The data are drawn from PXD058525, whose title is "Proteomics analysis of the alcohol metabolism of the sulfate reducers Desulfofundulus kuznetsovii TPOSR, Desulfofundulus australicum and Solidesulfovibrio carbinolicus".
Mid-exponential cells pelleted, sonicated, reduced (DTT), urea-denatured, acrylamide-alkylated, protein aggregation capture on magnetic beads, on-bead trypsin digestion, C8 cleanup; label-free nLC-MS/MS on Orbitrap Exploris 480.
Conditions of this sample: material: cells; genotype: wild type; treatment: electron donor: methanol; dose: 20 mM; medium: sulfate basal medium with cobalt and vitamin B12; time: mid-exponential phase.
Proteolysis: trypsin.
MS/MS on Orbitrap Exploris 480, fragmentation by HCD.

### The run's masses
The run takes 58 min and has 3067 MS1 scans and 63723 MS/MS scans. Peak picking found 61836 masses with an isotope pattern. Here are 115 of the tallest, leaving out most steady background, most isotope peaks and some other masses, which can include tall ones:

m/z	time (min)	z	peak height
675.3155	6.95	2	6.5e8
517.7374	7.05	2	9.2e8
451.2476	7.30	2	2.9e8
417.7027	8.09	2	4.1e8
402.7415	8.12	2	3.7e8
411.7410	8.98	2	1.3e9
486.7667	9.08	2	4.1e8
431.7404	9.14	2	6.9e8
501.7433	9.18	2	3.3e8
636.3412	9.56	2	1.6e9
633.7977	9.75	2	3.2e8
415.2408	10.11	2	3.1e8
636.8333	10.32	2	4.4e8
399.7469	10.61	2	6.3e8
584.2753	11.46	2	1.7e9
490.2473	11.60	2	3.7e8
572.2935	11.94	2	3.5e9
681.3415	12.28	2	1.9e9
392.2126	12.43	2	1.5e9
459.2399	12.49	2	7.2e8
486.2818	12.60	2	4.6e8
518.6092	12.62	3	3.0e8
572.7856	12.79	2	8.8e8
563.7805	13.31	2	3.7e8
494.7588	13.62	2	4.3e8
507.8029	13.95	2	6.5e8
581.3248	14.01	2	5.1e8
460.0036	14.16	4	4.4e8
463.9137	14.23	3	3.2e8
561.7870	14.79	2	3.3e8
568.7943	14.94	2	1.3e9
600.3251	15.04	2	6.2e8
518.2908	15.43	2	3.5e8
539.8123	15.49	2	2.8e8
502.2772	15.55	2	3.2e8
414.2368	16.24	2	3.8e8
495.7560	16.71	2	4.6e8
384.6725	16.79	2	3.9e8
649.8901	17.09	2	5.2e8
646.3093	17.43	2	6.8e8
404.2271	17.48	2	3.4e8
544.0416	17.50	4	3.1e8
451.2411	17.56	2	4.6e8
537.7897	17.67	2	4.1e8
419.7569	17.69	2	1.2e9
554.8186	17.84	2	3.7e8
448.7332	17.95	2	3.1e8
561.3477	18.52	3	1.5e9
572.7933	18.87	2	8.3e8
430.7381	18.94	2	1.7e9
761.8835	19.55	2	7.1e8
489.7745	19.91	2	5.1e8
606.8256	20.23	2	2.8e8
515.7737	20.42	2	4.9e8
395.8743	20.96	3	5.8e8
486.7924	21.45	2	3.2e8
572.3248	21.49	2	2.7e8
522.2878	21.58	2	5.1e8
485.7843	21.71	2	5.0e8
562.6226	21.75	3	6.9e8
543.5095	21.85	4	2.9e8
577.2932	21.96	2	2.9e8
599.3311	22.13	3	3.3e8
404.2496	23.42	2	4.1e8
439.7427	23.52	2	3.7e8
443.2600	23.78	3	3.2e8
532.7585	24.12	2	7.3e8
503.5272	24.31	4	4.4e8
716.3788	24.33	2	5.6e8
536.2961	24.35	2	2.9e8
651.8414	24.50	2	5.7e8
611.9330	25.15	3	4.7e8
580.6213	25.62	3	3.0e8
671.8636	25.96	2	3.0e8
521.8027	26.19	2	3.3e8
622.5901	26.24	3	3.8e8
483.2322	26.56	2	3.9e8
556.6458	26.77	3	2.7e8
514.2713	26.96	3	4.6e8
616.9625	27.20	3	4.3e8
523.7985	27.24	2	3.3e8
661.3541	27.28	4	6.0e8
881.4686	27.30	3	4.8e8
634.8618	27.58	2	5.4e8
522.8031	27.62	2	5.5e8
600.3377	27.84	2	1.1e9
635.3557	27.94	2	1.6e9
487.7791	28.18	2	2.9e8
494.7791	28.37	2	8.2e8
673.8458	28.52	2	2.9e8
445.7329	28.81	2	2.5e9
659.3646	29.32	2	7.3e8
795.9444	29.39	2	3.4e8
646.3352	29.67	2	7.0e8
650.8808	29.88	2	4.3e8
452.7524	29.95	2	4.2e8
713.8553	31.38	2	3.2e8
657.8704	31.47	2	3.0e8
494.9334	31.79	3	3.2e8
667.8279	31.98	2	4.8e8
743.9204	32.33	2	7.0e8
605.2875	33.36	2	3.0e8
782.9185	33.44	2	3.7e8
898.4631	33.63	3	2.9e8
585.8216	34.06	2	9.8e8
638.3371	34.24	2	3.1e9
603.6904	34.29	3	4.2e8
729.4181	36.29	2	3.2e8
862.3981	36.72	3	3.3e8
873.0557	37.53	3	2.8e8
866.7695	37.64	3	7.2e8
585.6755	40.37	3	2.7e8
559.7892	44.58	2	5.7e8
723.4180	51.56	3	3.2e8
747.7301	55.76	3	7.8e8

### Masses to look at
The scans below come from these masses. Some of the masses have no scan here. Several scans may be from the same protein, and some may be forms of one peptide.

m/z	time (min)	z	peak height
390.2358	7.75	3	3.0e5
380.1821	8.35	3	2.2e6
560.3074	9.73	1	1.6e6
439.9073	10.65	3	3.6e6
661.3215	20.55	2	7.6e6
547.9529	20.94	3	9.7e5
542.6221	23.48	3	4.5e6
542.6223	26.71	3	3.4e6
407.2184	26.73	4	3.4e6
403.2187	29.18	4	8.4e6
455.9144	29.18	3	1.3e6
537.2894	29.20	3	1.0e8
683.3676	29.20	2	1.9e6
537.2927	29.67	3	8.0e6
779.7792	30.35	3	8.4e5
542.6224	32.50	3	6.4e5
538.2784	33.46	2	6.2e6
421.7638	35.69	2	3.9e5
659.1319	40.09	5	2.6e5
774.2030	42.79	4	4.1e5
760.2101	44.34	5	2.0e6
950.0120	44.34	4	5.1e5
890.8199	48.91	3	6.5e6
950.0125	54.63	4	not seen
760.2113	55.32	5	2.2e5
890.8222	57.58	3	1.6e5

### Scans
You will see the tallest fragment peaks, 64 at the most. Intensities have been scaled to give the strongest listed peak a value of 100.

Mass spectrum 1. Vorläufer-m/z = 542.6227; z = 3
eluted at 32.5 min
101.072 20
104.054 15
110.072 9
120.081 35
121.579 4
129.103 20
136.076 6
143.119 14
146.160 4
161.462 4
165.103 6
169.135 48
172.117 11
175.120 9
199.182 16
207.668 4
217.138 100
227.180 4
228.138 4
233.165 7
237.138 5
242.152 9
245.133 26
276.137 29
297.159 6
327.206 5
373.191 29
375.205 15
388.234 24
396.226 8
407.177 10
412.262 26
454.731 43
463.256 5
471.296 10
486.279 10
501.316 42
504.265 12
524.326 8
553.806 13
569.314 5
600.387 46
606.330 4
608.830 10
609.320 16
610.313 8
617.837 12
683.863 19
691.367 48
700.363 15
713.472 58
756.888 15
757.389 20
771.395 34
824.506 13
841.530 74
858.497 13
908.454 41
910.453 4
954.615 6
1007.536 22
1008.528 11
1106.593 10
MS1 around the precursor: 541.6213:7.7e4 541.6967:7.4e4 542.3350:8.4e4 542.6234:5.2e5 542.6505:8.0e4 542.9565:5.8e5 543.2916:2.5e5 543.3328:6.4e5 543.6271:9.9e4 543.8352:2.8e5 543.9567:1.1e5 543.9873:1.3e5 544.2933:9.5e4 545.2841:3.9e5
Candidate: LMFQVVHAM(ox)HLAGR
Certainty: confident, 98%
Alternatives: none
Protein: 4Fe-4S dicluster domain-containing protein (C3Y92_00575, A0A4V0YQC4, Solidesulfovibrio carbinolicus)
Fragment annotation: [(101.072, "immonium Q"), (104.054, "immonium M"), (110.072, "immonium H"), (120.081, "immonium F"), (175.120, "y1"), (217.138, "a2"), (228.138, "QV internal"), (237.138, "VH internal"), (242.152, "LAG internal"), (245.133, "b2"), (276.137, "FQ internal"), (327.206, "QVV internal"), (375.205, "FQV internal"), (407.177, "MFQ internal"), (454.731, "y8++"), (504.265, "y9++"), (553.806, "y10++"), (609.320, "y11-NH3++"), (617.837, "y11++"), (691.367, "y12++"), (700.363, "y6"), (756.888, "y13++"), (757.389, "y13++ isotope"), (771.395, "y7"), (908.454, "y8"), (1007.536, "y9"), (1106.593, "y10")]
Likely also present: MIQLVLGGVR/2 at m/z 543.33, with b3 373.191, y4 388.234, b4 486.279, y5 501.316, y6 600.387, y7 713.472, y8 841.530, y9 954.615

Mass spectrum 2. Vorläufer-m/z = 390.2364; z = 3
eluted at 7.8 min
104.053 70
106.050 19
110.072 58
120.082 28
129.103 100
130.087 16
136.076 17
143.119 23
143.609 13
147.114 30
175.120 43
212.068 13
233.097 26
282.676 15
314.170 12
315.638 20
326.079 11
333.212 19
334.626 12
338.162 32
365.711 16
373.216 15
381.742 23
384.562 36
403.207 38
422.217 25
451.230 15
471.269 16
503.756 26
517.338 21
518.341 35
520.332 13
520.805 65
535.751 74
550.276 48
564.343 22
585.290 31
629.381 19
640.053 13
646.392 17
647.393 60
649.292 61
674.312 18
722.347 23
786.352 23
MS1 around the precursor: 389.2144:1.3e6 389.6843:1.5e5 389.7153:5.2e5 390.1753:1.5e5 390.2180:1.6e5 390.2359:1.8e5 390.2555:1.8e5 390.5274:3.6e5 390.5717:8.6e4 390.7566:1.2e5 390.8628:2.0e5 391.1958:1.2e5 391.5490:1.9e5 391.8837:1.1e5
Candidate: unassigned

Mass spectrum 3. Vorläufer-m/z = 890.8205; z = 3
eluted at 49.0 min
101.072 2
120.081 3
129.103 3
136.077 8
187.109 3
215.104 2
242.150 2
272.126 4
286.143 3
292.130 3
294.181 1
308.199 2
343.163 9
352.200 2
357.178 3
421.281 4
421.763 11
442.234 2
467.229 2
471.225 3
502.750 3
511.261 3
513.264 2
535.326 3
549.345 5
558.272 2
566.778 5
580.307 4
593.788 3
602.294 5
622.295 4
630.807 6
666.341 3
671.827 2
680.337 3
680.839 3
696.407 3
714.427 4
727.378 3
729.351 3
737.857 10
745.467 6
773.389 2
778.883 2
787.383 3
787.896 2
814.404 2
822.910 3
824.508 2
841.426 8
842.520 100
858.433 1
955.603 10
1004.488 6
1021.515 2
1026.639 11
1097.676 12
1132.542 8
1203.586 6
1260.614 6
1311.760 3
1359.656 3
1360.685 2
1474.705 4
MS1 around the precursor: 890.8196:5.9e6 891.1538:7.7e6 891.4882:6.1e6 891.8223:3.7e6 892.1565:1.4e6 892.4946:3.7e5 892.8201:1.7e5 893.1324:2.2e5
Candidate: TIHDLFNYQAGVDVAAIPPLLQFK
Certainty: confident, 99%
Alternatives: none
Protein: 4Fe-4S dicluster domain-containing protein (C3Y92_00575, A0A4V0YQC4, Solidesulfovibrio carbinolicus)
Fragment annotation: [(101.072, "immonium Q"), (120.081, "immonium F"), (129.103, "y1-H2O"), (136.077, "immonium Y"), (187.109, "VD-CO internal"), (215.104, "VD internal"), (242.150, "LQ internal"), (272.126, "GVD internal"), (286.143, "DVA internal"), (292.130, "YQ internal"), (294.181, "y2"), (308.199, "IPP internal"), (343.163, "AGVD internal"), (352.200, "b3"), (357.178, "DVAA internal"), (421.281, "IPPL internal"), (421.763, "y7++"), (467.229, "b4"), (502.750, "b8++"), (535.326, "y4"), (549.345, "y10++"), (558.272, "b9-NH3++"), (566.778, "b9++"), (580.307, "b5"), (593.788, "b10-NH3++"), (602.294, "b10++"), (622.295, "b11-NH3++"), (630.807, "b11++"), (671.827, "b12-NH3++"), (680.337, "b12++"), (680.839, "b12++ isotope"), (696.407, "PPLLQF internal"), (727.378, "b6"), (729.351, "b13-NH3++"), (737.857, "b13++"), (745.467, "y6"), (778.883, "b14-NH3++"), (787.383, "b14++"), (814.404, "b15-NH3++"), (822.910, "b15++"), (841.426, "b7"), (842.520, "y7"), (858.433, "b16++"), (955.603, "y8"), (1004.488, "b8"), (1026.639, "y9"), (1097.676, "y10"), (1132.542, "b9"), (1203.586, "b10"), (1260.614, "b11"), (1311.760, "y12"), (1474.705, "b13")]

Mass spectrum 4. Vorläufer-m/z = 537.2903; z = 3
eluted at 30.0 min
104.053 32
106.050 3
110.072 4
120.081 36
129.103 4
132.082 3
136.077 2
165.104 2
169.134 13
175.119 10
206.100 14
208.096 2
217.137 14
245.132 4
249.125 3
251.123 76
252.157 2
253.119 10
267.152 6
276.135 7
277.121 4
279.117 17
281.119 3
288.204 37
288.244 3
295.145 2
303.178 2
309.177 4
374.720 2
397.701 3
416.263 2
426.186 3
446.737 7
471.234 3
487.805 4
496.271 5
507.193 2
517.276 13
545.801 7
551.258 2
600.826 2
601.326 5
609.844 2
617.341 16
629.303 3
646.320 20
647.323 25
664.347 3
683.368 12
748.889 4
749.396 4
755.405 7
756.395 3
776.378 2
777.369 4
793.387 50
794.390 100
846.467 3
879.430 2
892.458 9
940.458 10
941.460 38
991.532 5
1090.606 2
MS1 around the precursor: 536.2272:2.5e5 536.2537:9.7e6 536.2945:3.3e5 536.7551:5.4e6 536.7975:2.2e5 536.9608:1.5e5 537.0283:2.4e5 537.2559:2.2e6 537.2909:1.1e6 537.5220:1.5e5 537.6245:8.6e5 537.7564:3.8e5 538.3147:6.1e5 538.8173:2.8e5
Relative to scan 1, this peptide measures about 16.00 Da lighter. Shared peaks include that scan's b2 and y1. Moved by the same mass, divided by the ion's charge: that scan's y7 to 755.405, y8 to 892.458, y8++ to 446.737, y9 to 991.532, y9++ to 496.271.
Candidate: LMFQVVHAMHLAGR
Certainty: confident, 99%
Alternatives: none
Protein: 4Fe-4S dicluster domain-containing protein (C3Y92_00575, A0A4V0YQC4, Solidesulfovibrio carbinolicus)
Fragment annotation: [(104.053, "immonium M"), (110.072, "immonium H"), (120.081, "immonium F"), (175.119, "y1"), (217.137, "a2"), (245.132, "b2"), (303.178, "y3"), (416.263, "y4"), (446.737, "y8++"), (496.271, "y9++"), (545.801, "y10++"), (601.326, "b5-H2O"), (609.844, "y11++"), (683.368, "y12++"), (748.889, "y13++"), (749.396, "y13++ isotope"), (755.405, "y7"), (892.458, "y8"), (991.532, "y9"), (1090.606, "y10")]
Likely also present: MFFENDIR/2 at m/z 536.25, with b2 279.117, y2 288.204, b3 426.186, y4 517.276, y5 646.320, y6 793.387, y7 940.458

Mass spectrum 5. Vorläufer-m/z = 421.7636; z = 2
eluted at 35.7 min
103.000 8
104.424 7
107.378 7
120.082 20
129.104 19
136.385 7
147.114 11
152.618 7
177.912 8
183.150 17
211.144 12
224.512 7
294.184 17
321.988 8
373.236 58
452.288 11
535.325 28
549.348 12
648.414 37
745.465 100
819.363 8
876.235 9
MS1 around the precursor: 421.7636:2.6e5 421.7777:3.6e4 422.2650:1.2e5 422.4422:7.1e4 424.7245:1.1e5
Relative to scan 3, the neutral mass is about 1827.93 Da lighter. Shared peaks include scan 3's y2, y4 and y6.
Candidate: PPLLQFK
Certainty: confident, 99%
Alternatives: none
Protein: 4Fe-4S dicluster domain-containing protein (C3Y92_00575, A0A4V0YQC4, Solidesulfovibrio carbinolicus)
Fragment annotation: [(120.082, "immonium F"), (129.104, "y1-H2O"), (147.114, "y1"), (183.150, "PL-CO internal"), (211.144, "PL internal"), (294.184, "y2"), (373.236, "y6++"), (452.288, "PLLQ internal"), (535.325, "y4"), (549.348, "b5"), (648.414, "y5"), (745.465, "y6")]

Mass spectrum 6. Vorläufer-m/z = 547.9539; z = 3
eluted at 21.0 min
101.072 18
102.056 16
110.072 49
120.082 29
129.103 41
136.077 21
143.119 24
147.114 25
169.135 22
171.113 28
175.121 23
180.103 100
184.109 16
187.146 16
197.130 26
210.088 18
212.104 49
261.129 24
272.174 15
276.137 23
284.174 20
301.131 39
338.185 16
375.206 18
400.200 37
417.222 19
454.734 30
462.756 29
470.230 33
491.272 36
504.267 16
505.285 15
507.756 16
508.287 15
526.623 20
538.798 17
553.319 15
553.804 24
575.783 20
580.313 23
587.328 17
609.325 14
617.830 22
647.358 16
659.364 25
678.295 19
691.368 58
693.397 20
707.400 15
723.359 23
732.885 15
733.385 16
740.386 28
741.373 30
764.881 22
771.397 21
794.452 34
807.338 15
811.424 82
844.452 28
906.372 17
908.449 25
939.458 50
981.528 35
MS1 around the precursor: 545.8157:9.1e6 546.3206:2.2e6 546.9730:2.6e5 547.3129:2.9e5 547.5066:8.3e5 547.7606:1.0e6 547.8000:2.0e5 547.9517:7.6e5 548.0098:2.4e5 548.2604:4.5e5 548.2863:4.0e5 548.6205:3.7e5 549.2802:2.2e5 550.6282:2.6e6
Relative to scan 1, this peptide measures about 15.99 Da heavier. Shared peaks include that scan's y1, y7, y8, y8++, y9++, y10++, y11++ and y12++. Shifted by that mass, divided by the ion's charge: that scan's b2 to 261.129, y13++ to 764.881.
Candidate: LM(ox)FQVVHAM(ox)HLAGR
Certainty: confident, 99%
Alternatives: none
Protein: 4Fe-4S dicluster domain-containing protein (C3Y92_00575, A0A4V0YQC4, Solidesulfovibrio carbinolicus)
Fragment annotation: [(101.072, "immonium Q"), (110.072, "immonium H"), (120.082, "immonium F"), (175.121, "y1"), (197.130, "b2-CH4SO"), (261.129, "b2"), (375.206, "FQV internal"), (454.734, "y8++"), (504.267, "y9++"), (526.623, "precursor-CH4SO+++"), (553.319, "y5"), (553.804, "y10++"), (609.325, "y11-NH3++"), (617.830, "y11++"), (659.364, "y12-CH4SO++"), (691.368, "y12++"), (707.400, "y7-CH4SO"), (732.885, "y13-CH4SO++"), (733.385, "y13-CH4SO++ isotope"), (764.881, "y13++"), (771.397, "y7"), (908.449, "y8")]

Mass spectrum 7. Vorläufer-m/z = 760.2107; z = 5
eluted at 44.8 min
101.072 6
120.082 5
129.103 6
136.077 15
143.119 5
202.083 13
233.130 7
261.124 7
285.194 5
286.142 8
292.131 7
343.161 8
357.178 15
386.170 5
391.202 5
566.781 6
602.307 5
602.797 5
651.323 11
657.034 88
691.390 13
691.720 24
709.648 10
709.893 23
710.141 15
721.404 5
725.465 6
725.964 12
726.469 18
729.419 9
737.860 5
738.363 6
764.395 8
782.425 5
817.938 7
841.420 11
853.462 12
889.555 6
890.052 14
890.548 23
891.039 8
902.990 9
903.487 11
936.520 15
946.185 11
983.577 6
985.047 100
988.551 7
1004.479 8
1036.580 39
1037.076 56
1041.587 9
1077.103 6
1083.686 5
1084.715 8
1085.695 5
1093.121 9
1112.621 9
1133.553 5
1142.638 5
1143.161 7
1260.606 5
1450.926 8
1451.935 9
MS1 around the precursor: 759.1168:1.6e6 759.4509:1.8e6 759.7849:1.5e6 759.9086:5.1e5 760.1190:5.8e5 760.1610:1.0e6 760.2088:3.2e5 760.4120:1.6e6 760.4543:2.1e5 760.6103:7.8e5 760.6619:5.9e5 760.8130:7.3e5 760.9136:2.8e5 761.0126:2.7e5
Against scan 3, the neutral mass is about 1126.58 Da heavier. Recurring here: that scan's b7, b8, b9++, b11 and b13++. Shifted by that mass, divided by the ion's charge: that scan's y7++ to 985.047 (y16++ here), y10++ to 1112.621 (y19++ here).
Candidate: TIHDLFNYQAGVDVAAIPPLLQFKLEEDNIKER
Certainty: probable, 90%
Alternatives: none
Protein: 4Fe-4S dicluster domain-containing protein (C3Y92_00575, A0A4V0YQC4, Solidesulfovibrio carbinolicus)
Fragment annotation: [(101.072, "immonium Q"), (120.082, "immonium F"), (136.077, "immonium Y"), (286.142, "DVA internal"), (343.161, "DNI internal"), (357.178, "DVAA internal"), (566.781, "b9++"), (657.034, "y16+++"), (737.860, "b13++"), (738.363, "b13++ isotope"), (841.420, "b7"), (936.520, "y15++"), (985.047, "y16++"), (1004.479, "b8"), (1041.587, "y17++"), (1077.103, "y18++"), (1112.621, "y19++"), (1260.606, "b11")]

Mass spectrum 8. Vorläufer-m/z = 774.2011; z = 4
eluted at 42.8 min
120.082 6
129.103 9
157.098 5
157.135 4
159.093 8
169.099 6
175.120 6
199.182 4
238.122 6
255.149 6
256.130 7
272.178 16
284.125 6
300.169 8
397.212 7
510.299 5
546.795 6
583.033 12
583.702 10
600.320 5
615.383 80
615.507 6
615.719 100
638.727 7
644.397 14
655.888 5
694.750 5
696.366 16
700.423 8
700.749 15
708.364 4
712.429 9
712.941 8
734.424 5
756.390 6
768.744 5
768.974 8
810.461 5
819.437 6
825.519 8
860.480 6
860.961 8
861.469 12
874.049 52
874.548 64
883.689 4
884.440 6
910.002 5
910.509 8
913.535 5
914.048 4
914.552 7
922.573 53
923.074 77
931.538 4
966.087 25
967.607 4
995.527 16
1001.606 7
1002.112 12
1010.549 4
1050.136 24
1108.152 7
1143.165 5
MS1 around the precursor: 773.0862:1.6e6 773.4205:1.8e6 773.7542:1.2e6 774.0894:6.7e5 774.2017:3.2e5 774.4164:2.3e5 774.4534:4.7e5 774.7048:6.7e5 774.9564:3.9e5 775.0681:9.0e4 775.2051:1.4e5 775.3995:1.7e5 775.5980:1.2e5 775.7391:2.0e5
Candidate: WLGPELLADPASPPLLLQKPRPPLFTAR
Certainty: probable, 90%
Alternatives: none
Protein: Acylneuraminate cytidylyltransferase (C3Y92_03640, A0A4P6HGZ9, Solidesulfovibrio carbinolicus)
Fragment annotation: [(120.082, "immonium F"), (159.093, "immonium W"), (169.099, "PA internal"), (175.120, "y1"), (238.122, "PAS-H2O internal"), (256.130, "PAS internal"), (272.178, "a2"), (284.125, "GPE internal"), (300.169, "b2"), (397.212, "LGPE internal"), (583.033, "y15+++"), (615.383, "y16+++"), (615.719, "y16+++ isotope"), (644.397, "y17+++"), (655.888, "y11++"), (696.366, "b6"), (700.423, "y19+++"), (712.429, "y12++"), (768.974, "y13++"), (825.519, "y14++"), (874.049, "y15++"), (874.548, "y15++ isotope"), (914.048, "y16-NH3++"), (914.552, "y16-NH3++ isotope"), (922.573, "y16++"), (923.074, "y16++ isotope"), (966.087, "y17++"), (995.527, "b9"), (1001.606, "y18++"), (1002.112, "y18++ isotope"), (1050.136, "y19++"), (1143.165, "y21++")]

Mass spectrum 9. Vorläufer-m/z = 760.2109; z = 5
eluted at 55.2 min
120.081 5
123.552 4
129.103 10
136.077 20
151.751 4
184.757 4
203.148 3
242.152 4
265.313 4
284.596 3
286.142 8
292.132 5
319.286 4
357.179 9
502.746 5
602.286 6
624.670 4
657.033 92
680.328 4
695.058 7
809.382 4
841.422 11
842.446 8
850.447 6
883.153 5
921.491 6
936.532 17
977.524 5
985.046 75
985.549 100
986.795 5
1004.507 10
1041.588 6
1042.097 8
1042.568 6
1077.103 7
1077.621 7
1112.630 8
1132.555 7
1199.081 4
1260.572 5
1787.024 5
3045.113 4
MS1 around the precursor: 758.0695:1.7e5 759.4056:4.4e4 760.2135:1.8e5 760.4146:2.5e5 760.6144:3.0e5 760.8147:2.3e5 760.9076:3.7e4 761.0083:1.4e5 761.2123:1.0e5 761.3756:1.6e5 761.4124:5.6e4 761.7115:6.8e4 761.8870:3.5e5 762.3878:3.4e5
Same precursor as scan 7, but 10 min later. Recurring here: that scan's b7, y15++, y16++, y16+++, y17++, y18++ and y19++.
Candidate: TIHDLFNYQAGVDVAAIPPLLQFKLEEDNIKER
Certainty: probable, 90%
Alternatives: none
Protein: 4Fe-4S dicluster domain-containing protein (C3Y92_00575, A0A4V0YQC4, Solidesulfovibrio carbinolicus)
Fragment annotation: [(120.081, "immonium F"), (136.077, "immonium Y"), (242.152, "LQ internal"), (286.142, "DVA internal"), (292.132, "YQ internal"), (357.179, "DVAA internal"), (502.746, "b8++"), (602.286, "b10++"), (624.670, "y15+++"), (657.033, "y16+++"), (680.328, "b12++"), (841.422, "b7"), (936.532, "y15++"), (985.046, "y16++"), (985.549, "y16++ isotope"), (1041.588, "y17++"), (1042.097, "y17++ isotope"), (1077.103, "y18++"), (1112.630, "y19++"), (1132.555, "b9")]

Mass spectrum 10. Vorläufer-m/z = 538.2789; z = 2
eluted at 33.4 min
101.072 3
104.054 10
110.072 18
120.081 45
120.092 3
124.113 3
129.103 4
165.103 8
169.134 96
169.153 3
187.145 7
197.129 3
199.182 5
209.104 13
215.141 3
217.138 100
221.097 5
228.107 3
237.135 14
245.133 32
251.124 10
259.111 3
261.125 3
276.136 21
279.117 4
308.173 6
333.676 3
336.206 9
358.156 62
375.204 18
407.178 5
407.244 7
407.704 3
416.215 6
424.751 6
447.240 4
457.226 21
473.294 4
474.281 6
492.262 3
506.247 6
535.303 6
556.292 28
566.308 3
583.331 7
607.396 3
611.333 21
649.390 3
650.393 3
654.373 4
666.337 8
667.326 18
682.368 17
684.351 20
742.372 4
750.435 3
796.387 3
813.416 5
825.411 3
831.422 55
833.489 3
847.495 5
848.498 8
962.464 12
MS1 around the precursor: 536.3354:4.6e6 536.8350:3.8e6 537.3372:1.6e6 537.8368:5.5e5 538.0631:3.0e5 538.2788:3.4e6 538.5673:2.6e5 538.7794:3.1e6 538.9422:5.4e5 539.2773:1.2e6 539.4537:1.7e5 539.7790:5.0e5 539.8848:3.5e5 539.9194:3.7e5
Compared with scan 4, the neutral mass is about 534.31 Da lighter. The peaks in common include that scan's b2. Moved by the same mass, divided by the ion's charge: scan 4's y7 to 221.097 (y2 here), y8 to 358.156 (y3 here), y9 to 457.226 (y4 here), y10 to 556.292 (y5 here), y12++ to 416.215 (y7++ here).
Candidate: LMFQVVHAM
Certainty: confident, 99%
Alternatives: none
Protein: 4Fe-4S dicluster domain-containing protein (C3Y92_00575, A0A4V0YQC4, Solidesulfovibrio carbinolicus)
Fragment annotation: [(101.072, "immonium Q"), (104.054, "immonium M"), (110.072, "immonium H"), (120.081, "immonium F"), (209.104, "HA internal"), (217.138, "a2"), (221.097, "y2"), (237.135, "VH internal"), (245.133, "b2"), (251.124, "MF-CO internal"), (276.136, "FQ internal"), (279.117, "MF internal"), (308.173, "VHA internal"), (336.206, "VVH internal"), (358.156, "y3"), (375.204, "FQV internal"), (407.178, "MFQ internal"), (407.244, "VVHA internal"), (407.704, "y7-NH3++"), (416.215, "y7++"), (457.226, "y4"), (506.247, "MFQV internal"), (556.292, "y5"), (667.326, "y6-NH3"), (684.351, "y6"), (831.422, "y7"), (962.464, "y8")]

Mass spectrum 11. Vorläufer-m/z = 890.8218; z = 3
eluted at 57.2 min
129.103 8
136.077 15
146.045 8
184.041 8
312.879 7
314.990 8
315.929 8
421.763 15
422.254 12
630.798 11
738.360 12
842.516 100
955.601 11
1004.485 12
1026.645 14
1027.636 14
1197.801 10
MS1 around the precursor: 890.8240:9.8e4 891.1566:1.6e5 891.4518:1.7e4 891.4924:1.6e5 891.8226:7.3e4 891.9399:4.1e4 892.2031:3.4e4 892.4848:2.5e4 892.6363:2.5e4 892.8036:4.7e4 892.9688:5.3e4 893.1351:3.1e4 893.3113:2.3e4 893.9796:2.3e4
The same precursor as scan 3, but 8 min later. The peaks in common include that scan's b8, b11++, y7, y7++, y8 and y9.
Candidate: TIHDLFNYQAGVDVAAIPPLLQFK
Certainty: possible, 60%
Alternatives: none
Protein: 4Fe-4S dicluster domain-containing protein (C3Y92_00575, A0A4V0YQC4, Solidesulfovibrio carbinolicus), if the peptide is right
Fragment annotation: [(129.103, "y1-H2O"), (136.077, "immonium Y"), (421.763, "y7++"), (630.798, "b11++"), (842.516, "y7"), (955.601, "y8"), (1004.485, "b8"), (1026.645, "y9")]

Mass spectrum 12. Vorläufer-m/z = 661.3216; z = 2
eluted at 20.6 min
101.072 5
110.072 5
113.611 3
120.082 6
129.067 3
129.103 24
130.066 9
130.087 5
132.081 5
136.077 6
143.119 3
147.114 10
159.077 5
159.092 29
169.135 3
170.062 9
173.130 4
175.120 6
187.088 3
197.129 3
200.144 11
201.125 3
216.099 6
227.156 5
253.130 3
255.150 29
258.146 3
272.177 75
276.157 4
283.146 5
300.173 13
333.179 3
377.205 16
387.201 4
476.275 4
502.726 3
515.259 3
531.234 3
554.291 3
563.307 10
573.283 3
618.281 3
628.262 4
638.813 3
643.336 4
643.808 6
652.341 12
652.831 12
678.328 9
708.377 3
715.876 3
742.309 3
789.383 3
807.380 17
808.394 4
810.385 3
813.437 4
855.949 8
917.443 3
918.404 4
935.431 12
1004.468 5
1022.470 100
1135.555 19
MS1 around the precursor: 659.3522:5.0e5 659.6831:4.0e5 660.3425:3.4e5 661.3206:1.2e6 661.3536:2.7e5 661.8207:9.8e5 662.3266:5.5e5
Candidate: WLSQEDSVTEK
Certainty: confident, 99%
Alternatives: none
Protein: 4Fe-4S dicluster domain-containing protein (C3Y92_00575, A0A4V0YQC4, Solidesulfovibrio carbinolicus)
Fragment annotation: [(101.072, "immonium Q"), (129.103, "y1-H2O"), (130.087, "y1-NH3"), (147.114, "y1"), (159.092, "immonium W"), (173.130, "LS-CO internal"), (201.125, "LS internal"), (216.099, "SQ internal"), (258.146, "y2-H2O"), (272.177, "a2"), (276.157, "y2"), (300.173, "b2"), (377.205, "y3"), (387.201, "b3"), (476.275, "y4"), (563.307, "y5"), (742.309, "b6-NH3"), (807.380, "y7"), (918.404, "y8-NH3"), (935.431, "y8"), (1004.468, "y9-H2O"), (1022.470, "y9"), (1135.555, "y10")]

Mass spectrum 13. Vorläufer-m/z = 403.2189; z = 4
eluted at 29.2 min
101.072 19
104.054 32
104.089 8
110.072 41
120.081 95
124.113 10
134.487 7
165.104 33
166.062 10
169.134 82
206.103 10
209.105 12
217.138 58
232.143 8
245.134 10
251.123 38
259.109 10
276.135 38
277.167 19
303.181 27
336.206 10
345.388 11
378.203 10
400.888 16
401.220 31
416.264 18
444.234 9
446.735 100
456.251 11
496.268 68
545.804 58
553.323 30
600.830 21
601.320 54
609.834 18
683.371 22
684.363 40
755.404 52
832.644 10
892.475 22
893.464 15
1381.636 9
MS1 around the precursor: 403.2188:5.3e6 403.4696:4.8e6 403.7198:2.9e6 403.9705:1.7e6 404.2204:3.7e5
Same neutral mass as scan 4, in a different charge state. Shared peaks include scan 4's y4, y7, y8, y8++, y9++, y10++, y11++ and y12++.
Candidate: LMFQVVHAMHLAGR
Certainty: confident, 99%
Alternatives: none
Protein: 4Fe-4S dicluster domain-containing protein (C3Y92_00575, A0A4V0YQC4, Solidesulfovibrio carbinolicus)
Fragment annotation: [(101.072, "immonium Q"), (104.054, "immonium M"), (110.072, "immonium H"), (120.081, "immonium F"), (209.105, "HA internal"), (217.138, "a2"), (232.143, "y2"), (245.134, "b2"), (276.135, "FQ internal"), (277.167, "y5++"), (303.181, "y3"), (336.206, "VVH internal"), (378.203, "y7++"), (416.264, "y4"), (446.735, "y8++"), (496.268, "y9++"), (545.804, "y10++"), (553.323, "y5"), (601.320, "b5-H2O"), (609.834, "y11++"), (683.371, "y12++"), (684.363, "y6"), (755.404, "y7"), (892.475, "y8")]

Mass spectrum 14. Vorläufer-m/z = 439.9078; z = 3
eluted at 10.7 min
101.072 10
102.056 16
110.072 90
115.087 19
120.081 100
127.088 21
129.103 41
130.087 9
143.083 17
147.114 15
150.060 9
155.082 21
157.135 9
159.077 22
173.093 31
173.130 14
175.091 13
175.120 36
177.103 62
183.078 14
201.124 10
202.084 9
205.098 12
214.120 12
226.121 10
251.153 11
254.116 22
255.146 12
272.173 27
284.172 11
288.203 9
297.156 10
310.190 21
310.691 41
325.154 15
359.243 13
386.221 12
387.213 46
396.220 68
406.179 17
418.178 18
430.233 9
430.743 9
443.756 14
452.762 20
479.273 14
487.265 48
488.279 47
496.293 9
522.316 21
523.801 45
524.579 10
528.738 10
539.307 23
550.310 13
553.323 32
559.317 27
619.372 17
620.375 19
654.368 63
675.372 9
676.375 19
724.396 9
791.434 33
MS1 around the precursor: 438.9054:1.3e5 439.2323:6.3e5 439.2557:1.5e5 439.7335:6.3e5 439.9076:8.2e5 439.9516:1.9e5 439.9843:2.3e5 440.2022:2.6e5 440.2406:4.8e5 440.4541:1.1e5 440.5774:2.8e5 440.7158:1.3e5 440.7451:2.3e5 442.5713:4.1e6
Candidate: EAAAAIHTGHALR
Certainty: confident, 99%
Alternatives: none
Protein: Acylneuraminate cytidylyltransferase (C3Y92_03640, A0A4P6HGZ9, Solidesulfovibrio carbinolicus)
Fragment annotation: [(102.056, "a1"), (110.072, "immonium H"), (115.087, "AA-CO internal"), (143.083, "AA internal"), (159.077, "TG internal"), (173.093, "a2"), (175.120, "y1"), (183.078, "b2-H2O"), (214.120, "AAA internal"), (251.153, "IH internal"), (254.116, "b3-H2O"), (288.203, "y2"), (325.154, "b4-H2O"), (359.243, "y3"), (387.213, "y7-H2O++"), (396.220, "y7++"), (443.756, "y8-H2O++"), (452.762, "y8++"), (479.273, "y4-NH3"), (488.279, "y9++"), (523.801, "y10++"), (550.310, "y11-H2O++"), (553.323, "y5"), (559.317, "y11++"), (654.368, "y6"), (791.434, "y7")]

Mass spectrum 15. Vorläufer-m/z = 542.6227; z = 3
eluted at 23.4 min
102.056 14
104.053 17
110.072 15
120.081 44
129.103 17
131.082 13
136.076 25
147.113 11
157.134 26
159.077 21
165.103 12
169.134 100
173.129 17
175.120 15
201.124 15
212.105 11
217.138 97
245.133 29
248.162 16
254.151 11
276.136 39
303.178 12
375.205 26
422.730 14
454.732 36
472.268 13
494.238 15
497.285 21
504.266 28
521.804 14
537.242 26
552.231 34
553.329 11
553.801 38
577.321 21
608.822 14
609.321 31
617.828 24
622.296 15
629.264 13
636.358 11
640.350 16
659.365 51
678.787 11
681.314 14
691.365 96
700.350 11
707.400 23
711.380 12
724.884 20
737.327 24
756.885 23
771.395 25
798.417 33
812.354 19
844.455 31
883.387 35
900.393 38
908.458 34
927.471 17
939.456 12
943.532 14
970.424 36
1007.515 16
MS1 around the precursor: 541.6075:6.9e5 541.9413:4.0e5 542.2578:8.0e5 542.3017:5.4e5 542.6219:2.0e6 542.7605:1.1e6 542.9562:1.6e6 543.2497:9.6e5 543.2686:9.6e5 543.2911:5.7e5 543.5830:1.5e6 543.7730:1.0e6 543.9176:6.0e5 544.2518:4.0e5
Same precursor as scan 1, but 9 min earlier. Recurring here: that scan's y8, y8++, y9, y9++, y10++, y11++, y12++ and y13++.
Candidate: LMFQVVHAM(ox)HLAGR
Certainty: confident, 99%
Alternatives: none
Protein: 4Fe-4S dicluster domain-containing protein (C3Y92_00575, A0A4V0YQC4, Solidesulfovibrio carbinolicus)
Fragment annotation: [(104.053, "immonium M"), (110.072, "immonium H"), (120.081, "immonium F"), (175.120, "y1"), (217.138, "a2"), (245.133, "b2"), (303.178, "y3"), (375.205, "FQV internal"), (422.730, "y8-CH4SO++"), (454.732, "y8++"), (472.268, "y9-CH4SO++"), (504.266, "y9++"), (521.804, "y10-CH4SO++"), (553.329, "y5"), (553.801, "y10++"), (609.321, "y11-NH3++"), (617.828, "y11++"), (636.358, "y6-CH4SO"), (659.365, "y12-CH4SO++"), (691.365, "y12++"), (707.400, "y7-CH4SO"), (724.884, "y13-CH4SO++"), (756.885, "y13++"), (771.395, "y7"), (844.455, "y8-CH4SO"), (908.458, "y8"), (943.532, "y9-CH4SO"), (1007.515, "y9")]

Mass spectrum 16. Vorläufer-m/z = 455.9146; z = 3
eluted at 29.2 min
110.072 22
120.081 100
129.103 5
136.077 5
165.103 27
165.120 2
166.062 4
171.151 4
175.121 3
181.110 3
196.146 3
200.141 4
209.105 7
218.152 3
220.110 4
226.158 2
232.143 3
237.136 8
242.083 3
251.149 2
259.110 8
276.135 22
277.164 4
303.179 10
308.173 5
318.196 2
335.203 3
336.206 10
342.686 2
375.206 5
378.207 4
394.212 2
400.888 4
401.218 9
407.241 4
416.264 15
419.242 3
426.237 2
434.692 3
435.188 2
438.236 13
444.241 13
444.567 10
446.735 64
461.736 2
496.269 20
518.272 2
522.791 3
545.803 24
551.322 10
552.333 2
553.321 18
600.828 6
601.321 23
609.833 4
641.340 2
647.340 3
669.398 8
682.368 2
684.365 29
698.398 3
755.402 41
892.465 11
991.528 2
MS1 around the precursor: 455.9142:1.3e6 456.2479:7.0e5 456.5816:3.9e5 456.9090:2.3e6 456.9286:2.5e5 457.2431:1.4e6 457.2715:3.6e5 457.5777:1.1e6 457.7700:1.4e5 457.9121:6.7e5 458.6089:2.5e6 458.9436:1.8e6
Against scan 13, this peptide measures about 244.12 Da lighter. The two peak together, so the shorter may have broken off the longer in the ion source. Recurring here: that scan's y6, y7, y7++, y8, y8++, y9++, y10++ and y11++.
Candidate: FQVVHAMHLAGR
Certainty: confident, 99%
Alternatives: none
Protein: 4Fe-4S dicluster domain-containing protein (C3Y92_00575, A0A4V0YQC4, Solidesulfovibrio carbinolicus)
Fragment annotation: [(110.072, "immonium H"), (120.081, "immonium F"), (175.121, "y1"), (181.110, "HA-CO internal"), (209.105, "HA internal"), (232.143, "y2"), (237.136, "VH internal"), (251.149, "HL internal"), (259.110, "b2-NH3"), (276.135, "b2"), (277.164, "y5++"), (303.179, "y3"), (308.173, "VHA internal"), (336.206, "VVH internal"), (342.686, "y6++"), (375.206, "b3"), (378.207, "y7++"), (407.241, "VVHA internal"), (416.264, "y4"), (446.735, "y8++"), (496.269, "y9++"), (545.803, "y10++"), (553.321, "y5"), (601.321, "y11-NH3++"), (609.833, "y11++"), (682.368, "b6"), (684.365, "y6"), (755.402, "y7"), (892.465, "y8"), (991.528, "y9")]

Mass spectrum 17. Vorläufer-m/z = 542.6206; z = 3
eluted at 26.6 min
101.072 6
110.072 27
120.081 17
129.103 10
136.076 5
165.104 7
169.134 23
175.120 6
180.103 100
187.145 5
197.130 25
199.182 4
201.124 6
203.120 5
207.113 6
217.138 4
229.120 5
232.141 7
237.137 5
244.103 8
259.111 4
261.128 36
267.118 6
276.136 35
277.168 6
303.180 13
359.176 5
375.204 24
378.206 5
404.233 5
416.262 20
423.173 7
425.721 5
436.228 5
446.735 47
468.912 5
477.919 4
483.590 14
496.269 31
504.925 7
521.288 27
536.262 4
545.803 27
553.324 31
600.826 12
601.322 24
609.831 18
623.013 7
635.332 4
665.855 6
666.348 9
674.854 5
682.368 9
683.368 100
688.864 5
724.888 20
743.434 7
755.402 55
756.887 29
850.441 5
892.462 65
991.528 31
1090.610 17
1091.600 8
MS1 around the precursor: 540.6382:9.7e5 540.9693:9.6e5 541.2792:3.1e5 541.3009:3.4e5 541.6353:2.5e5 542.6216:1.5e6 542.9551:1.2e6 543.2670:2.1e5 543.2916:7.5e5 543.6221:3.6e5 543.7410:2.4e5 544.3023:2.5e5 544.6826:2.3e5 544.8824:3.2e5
The same precursor as scan 15, but 3 min later. A modification may sit on another residue here, which would move the fragments between the two sites. The peaks in common include that scan's y1, y3, y5 and y13++.
Candidate: LM(ox)FQVVHAMHLAGR
Certainty: confident, 99%
Alternatives: none
Protein: 4Fe-4S dicluster domain-containing protein (C3Y92_00575, A0A4V0YQC4, Solidesulfovibrio carbinolicus)
Fragment annotation: [(101.072, "immonium Q"), (110.072, "immonium H"), (120.081, "immonium F"), (175.120, "y1"), (197.130, "b2-CH4SO"), (232.141, "y2"), (237.137, "VH internal"), (261.128, "b2"), (276.136, "FQ internal"), (277.168, "y5++"), (303.180, "y3"), (375.204, "FQV internal"), (378.206, "y7++"), (416.262, "y4"), (423.173, "M(ox)FQ internal"), (436.228, "b7++"), (446.735, "y8++"), (496.269, "y9++"), (504.925, "y13+++"), (521.288, "precursor-CH4SO+++"), (536.262, "b4"), (545.803, "y10++"), (553.324, "y5"), (601.322, "y11-NH3++"), (609.831, "y11++"), (635.332, "b5"), (674.854, "y12-NH3++"), (683.368, "y12++"), (724.888, "y13-CH4SO++"), (755.402, "y7"), (756.887, "y13++"), (892.462, "y8"), (991.528, "y9"), (1090.610, "y10")]

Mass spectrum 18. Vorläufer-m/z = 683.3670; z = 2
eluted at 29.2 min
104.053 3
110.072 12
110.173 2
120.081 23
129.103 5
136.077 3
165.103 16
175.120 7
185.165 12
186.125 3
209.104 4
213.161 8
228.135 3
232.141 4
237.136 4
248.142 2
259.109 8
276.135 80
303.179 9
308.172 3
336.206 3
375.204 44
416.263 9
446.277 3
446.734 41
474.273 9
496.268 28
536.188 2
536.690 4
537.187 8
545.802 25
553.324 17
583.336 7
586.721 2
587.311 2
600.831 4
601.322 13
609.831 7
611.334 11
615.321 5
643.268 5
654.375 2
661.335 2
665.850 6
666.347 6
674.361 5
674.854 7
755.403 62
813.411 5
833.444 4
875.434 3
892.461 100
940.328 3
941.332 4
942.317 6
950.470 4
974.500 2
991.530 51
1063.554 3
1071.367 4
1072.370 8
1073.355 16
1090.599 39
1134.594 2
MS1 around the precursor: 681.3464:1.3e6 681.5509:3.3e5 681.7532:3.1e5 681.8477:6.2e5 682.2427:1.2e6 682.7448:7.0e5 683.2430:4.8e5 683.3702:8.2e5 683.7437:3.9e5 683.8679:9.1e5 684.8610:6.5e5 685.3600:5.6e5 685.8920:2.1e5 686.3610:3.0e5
Same neutral mass as scan 16, at another charge and at about the same time. The peaks in common include scan 16's y5, y7, y8, y8++, y9, y9++, y10++ and y11++.
Candidate: FQVVHAMHLAGR
Certainty: confident, 99%
Alternatives: none
Protein: 4Fe-4S dicluster domain-containing protein (C3Y92_00575, A0A4V0YQC4, Solidesulfovibrio carbinolicus)
Fragment annotation: [(104.053, "immonium M"), (110.072, "immonium H"), (120.081, "immonium F"), (175.120, "y1"), (209.104, "HA internal"), (228.135, "QV internal"), (232.141, "y2"), (237.136, "VH internal"), (248.142, "a2"), (259.109, "b2-NH3"), (276.135, "b2"), (303.179, "y3"), (308.172, "VHA internal"), (336.206, "VVH internal"), (375.204, "b3"), (416.263, "y4"), (446.277, "a4"), (446.734, "y8++"), (474.273, "b4"), (496.268, "y9++"), (545.802, "y10++"), (553.324, "y5"), (583.336, "a5"), (587.311, "b11-H2O++"), (601.322, "y11-NH3++"), (609.831, "y11++"), (611.334, "b5"), (674.361, "precursor-H2O++"), (674.854, "precursor-NH3++"), (755.403, "y7"), (813.411, "b7"), (875.434, "y8-NH3"), (892.461, "y8"), (950.470, "b8"), (974.500, "y9-NH3"), (991.530, "y9"), (1063.554, "b9"), (1090.599, "y10"), (1134.594, "b10")]

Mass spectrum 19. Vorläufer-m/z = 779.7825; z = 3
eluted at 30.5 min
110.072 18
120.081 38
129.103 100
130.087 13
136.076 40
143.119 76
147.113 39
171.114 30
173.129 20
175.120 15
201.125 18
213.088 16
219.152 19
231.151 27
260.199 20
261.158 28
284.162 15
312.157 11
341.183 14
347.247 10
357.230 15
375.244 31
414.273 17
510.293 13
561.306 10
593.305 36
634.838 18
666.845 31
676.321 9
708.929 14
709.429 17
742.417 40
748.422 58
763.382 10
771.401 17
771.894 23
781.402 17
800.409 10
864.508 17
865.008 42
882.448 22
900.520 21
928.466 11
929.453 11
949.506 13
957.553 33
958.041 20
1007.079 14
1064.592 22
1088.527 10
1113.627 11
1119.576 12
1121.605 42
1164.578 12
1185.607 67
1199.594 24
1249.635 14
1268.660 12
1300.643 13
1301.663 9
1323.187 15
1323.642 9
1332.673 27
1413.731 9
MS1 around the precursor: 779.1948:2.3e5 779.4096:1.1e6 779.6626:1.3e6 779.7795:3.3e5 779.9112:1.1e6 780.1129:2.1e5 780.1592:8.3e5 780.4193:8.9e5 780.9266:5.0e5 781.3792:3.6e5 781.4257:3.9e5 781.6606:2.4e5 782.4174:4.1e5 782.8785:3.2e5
Candidate: no reliable match

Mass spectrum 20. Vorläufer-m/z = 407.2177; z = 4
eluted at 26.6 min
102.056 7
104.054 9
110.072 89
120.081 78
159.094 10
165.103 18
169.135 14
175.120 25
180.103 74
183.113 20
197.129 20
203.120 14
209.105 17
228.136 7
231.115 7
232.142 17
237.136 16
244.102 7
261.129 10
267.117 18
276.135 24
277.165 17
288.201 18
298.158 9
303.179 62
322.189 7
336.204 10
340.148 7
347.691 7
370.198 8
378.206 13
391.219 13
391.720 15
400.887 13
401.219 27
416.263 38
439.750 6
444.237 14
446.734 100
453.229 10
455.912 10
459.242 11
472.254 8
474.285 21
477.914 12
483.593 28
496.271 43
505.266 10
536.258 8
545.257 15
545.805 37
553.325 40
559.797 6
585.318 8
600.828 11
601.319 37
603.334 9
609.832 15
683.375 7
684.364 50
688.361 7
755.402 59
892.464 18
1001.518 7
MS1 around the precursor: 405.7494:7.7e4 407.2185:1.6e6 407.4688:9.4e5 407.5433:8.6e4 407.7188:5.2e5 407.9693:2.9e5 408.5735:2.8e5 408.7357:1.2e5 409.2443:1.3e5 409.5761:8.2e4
The same neutral mass as scan 17, in a different charge state and at about the same time. Recurring here: that scan's y7, y7++, y8, y8++, y9++, y10++, y11++ and y12++.
Candidate: LM(ox)FQVVHAMHLAGR
Certainty: confident, 99%
Alternatives: none
Protein: 4Fe-4S dicluster domain-containing protein (C3Y92_00575, A0A4V0YQC4, Solidesulfovibrio carbinolicus)
Fragment annotation: [(104.054, "immonium M"), (110.072, "immonium H"), (120.081, "immonium F"), (175.120, "y1"), (197.129, "b2-CH4SO"), (209.105, "HA internal"), (228.136, "QV internal"), (232.142, "y2"), (237.136, "VH internal"), (261.129, "b2"), (276.135, "FQ internal"), (277.165, "y5++"), (298.158, "y8+++"), (303.179, "y3"), (322.189, "HLA internal"), (336.204, "VVH internal"), (340.148, "HAM internal"), (378.206, "y7++"), (391.219, "precursor-CH4SO++++"), (416.263, "y4"), (446.734, "y8++"), (453.229, "AMHL internal"), (455.912, "y12+++"), (496.271, "y9++"), (536.258, "b4"), (545.805, "y10++"), (553.325, "y5"), (601.319, "y11-NH3++"), (609.832, "y11++"), (683.375, "y12++"), (684.364, "y6"), (755.402, "y7"), (892.464, "y8")]

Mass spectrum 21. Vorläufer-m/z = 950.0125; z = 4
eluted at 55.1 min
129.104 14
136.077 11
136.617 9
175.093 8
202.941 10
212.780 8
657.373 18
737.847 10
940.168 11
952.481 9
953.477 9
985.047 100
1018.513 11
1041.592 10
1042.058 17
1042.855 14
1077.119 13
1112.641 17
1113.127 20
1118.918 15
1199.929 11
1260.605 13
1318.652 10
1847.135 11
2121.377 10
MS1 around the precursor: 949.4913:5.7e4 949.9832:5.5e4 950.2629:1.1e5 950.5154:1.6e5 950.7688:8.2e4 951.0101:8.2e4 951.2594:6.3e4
The same neutral mass as scan 9, in a different charge state and at about the same time. The peaks in common include that scan's y16++, y17++, y18++ and y19++.
Candidate: TIHDLFNYQAGVDVAAIPPLLQFKLEEDNIKER
Certainty: possible, 60%
Alternatives: none
Protein: 4Fe-4S dicluster domain-containing protein (C3Y92_00575, A0A4V0YQC4, Solidesulfovibrio carbinolicus), if the peptide is right
Fragment annotation: [(136.077, "immonium Y"), (737.847, "b13++"), (985.047, "y16++"), (1041.592, "y17++"), (1077.119, "y18++"), (1112.641, "y19++"), (1260.605, "b11")]

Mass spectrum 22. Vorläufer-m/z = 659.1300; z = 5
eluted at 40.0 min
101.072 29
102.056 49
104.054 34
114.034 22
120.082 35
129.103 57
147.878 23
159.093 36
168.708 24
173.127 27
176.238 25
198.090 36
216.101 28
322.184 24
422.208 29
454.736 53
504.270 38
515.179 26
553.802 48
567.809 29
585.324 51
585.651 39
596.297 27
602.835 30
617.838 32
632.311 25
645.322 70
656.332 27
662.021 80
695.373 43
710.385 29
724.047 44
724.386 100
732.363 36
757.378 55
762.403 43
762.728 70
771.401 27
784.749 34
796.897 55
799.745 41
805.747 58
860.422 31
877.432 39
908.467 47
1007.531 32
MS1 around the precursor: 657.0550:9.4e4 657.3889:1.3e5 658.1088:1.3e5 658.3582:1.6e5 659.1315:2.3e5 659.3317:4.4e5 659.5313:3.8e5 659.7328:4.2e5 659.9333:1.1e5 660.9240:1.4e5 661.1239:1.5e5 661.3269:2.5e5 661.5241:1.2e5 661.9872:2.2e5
Relative to scan 6, the neutral mass is about 1649.77 Da heavier. The peaks in common include scan 6's y7, y8, y8++, y9++, y10++ and y11++.
Candidate: EPHWLSQEDSVTEKLMFQVVHAM(ox)HLAGR
Certainty: probable, 90%
Alternatives: none
Protein: 4Fe-4S dicluster domain-containing protein (C3Y92_00575, A0A4V0YQC4, Solidesulfovibrio carbinolicus)
Fragment annotation: [(101.072, "immonium Q"), (102.056, "a1"), (104.054, "immonium M"), (120.082, "immonium F"), (159.093, "immonium W"), (454.736, "y8++"), (504.270, "y9++"), (553.802, "y10++"), (585.324, "y15+++"), (617.838, "y11++"), (645.322, "b5-H2O"), (662.021, "y17+++"), (724.047, "y19+++"), (724.386, "y19+++ isotope"), (732.363, "b6-H2O"), (762.403, "y20+++"), (771.401, "y7"), (860.422, "b7-H2O"), (908.467, "y8"), (1007.531, "y9")]

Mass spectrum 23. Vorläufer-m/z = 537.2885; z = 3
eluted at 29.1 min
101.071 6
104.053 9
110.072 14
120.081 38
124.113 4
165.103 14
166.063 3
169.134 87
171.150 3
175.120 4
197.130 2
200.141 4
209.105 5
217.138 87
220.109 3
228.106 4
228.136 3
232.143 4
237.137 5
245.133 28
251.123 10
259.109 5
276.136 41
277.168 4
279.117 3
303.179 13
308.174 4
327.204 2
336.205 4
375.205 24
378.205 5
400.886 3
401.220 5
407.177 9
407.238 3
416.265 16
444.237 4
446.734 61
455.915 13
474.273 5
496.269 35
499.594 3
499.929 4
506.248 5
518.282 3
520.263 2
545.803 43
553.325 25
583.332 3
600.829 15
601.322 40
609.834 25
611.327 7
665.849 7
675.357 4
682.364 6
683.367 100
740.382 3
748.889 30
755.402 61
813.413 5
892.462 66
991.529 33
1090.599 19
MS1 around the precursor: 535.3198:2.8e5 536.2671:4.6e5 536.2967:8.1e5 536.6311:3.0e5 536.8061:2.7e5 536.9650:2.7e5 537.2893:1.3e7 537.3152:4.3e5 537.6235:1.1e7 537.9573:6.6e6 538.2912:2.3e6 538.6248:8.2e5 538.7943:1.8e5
Same neutral mass as scan 13, at another charge and at about the same time. Shared peaks include that scan's y7, y7++, y8, y8++, y9++, y10++, y11++ and y12++.
Candidate: LMFQVVHAMHLAGR
Certainty: confident, 99%
Alternatives: none
Protein: 4Fe-4S dicluster domain-containing protein (C3Y92_00575, A0A4V0YQC4, Solidesulfovibrio carbinolicus)
Fragment annotation: [(101.071, "immonium Q"), (104.053, "immonium M"), (110.072, "immonium H"), (120.081, "immonium F"), (175.120, "y1"), (200.141, "QV-CO internal"), (209.105, "HA internal"), (217.138, "a2"), (228.136, "QV internal"), (232.143, "y2"), (237.137, "VH internal"), (245.133, "b2"), (251.123, "MF-CO internal"), (276.136, "FQ internal"), (277.168, "y5++"), (279.117, "MF internal"), (303.179, "y3"), (308.174, "VHA internal"), (327.204, "QVV internal"), (336.205, "VVH internal"), (375.205, "FQV internal"), (378.205, "y7++"), (407.177, "MFQ internal"), (416.265, "y4"), (446.734, "y8++"), (455.915, "y12+++"), (474.273, "FQVV internal"), (496.269, "y9++"), (499.594, "y13+++"), (499.929, "y13+++ isotope"), (506.248, "MFQV internal"), (520.263, "b4"), (545.803, "y10++"), (553.325, "y5"), (601.322, "b5-H2O"), (609.834, "y11++"), (683.367, "y12++"), (740.382, "y13-NH3++"), (748.889, "y13++"), (755.402, "y7"), (892.462, "y8"), (991.529, "y9"), (1090.599, "y10")]

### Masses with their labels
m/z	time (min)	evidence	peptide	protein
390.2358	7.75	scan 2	no label	-
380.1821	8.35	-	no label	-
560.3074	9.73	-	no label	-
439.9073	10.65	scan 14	EAAAAIHTGHALR	Acylneuraminate cytidylyltransferase (A0A4P6HGZ9)
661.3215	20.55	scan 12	WLSQEDSVTEK	4Fe-4S dicluster domain-containing protein (A0A4V0YQC4)
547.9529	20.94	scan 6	LM(ox)FQVVHAM(ox)HLAGR	4Fe-4S dicluster domain-containing protein (A0A4V0YQC4)
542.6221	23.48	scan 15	LMFQVVHAM(ox)HLAGR	4Fe-4S dicluster domain-containing protein (A0A4V0YQC4)
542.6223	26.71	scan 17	LM(ox)FQVVHAMHLAGR	4Fe-4S dicluster domain-containing protein (A0A4V0YQC4)
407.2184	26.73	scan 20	LM(ox)FQVVHAMHLAGR	4Fe-4S dicluster domain-containing protein (A0A4V0YQC4)
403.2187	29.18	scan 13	LMFQVVHAMHLAGR	4Fe-4S dicluster domain-containing protein (A0A4V0YQC4)
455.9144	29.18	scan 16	FQVVHAMHLAGR	4Fe-4S dicluster domain-containing protein (A0A4V0YQC4)
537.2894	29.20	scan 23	LMFQVVHAMHLAGR	4Fe-4S dicluster domain-containing protein (A0A4V0YQC4)
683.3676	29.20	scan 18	FQVVHAMHLAGR	4Fe-4S dicluster domain-containing protein (A0A4V0YQC4)
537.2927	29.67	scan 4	LMFQVVHAMHLAGR	4Fe-4S dicluster domain-containing protein (A0A4V0YQC4)
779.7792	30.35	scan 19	no label	-
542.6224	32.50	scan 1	LMFQVVHAM(ox)HLAGR	4Fe-4S dicluster domain-containing protein (A0A4V0YQC4)
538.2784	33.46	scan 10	LMFQVVHAM	4Fe-4S dicluster domain-containing protein (A0A4V0YQC4)
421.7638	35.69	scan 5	PPLLQFK	4Fe-4S dicluster domain-containing protein (A0A4V0YQC4)
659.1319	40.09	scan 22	EPHWLSQEDSVTEKLMFQVVHAM(ox)HLAGR	4Fe-4S dicluster domain-containing protein (A0A4V0YQC4)
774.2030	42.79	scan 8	WLGPELLADPASPPLLLQKPRPPLFTAR	Acylneuraminate cytidylyltransferase (A0A4P6HGZ9)
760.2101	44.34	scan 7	TIHDLFNYQAGVDVAAIPPLLQFKLEEDNIKER	4Fe-4S dicluster domain-containing protein (A0A4V0YQC4)
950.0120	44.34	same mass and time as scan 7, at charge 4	TIHDLFNYQAGVDVAAIPPLLQFKLEEDNIKER	4Fe-4S dicluster domain-containing protein (A0A4V0YQC4)
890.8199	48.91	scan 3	TIHDLFNYQAGVDVAAIPPLLQFK	4Fe-4S dicluster domain-containing protein (A0A4V0YQC4)
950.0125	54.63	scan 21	TIHDLFNYQAGVDVAAIPPLLQFKLEEDNIKER (uncertain)	4Fe-4S dicluster domain-containing protein (A0A4V0YQC4), if the peptide is right
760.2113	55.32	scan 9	TIHDLFNYQAGVDVAAIPPLLQFKLEEDNIKER	4Fe-4S dicluster domain-containing protein (A0A4V0YQC4)
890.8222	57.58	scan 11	TIHDLFNYQAGVDVAAIPPLLQFK (uncertain)	4Fe-4S dicluster domain-containing protein (A0A4V0YQC4), if the peptide is right

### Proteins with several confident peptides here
- Scans 1, 3, 4, 5, 6, 7, 9, 10, 12, 13, 15, 16, 17, 18, 20, 22 and 23: 8 peptides of 4Fe-4S dicluster domain-containing protein (C3Y92_00575, A0A4V0YQC4, Solidesulfovibrio carbinolicus). These scans cover residues 235-262 and 289-321 of its 323 residues. Scans 11 and 21 may belong here too.
- Scans 8 and 14: 2 peptides of Acylneuraminate cytidylyltransferase (C3Y92_03640, A0A4P6HGZ9, Solidesulfovibrio carbinolicus). These scans cover residues 127-139 and 262-289 of its 389 residues.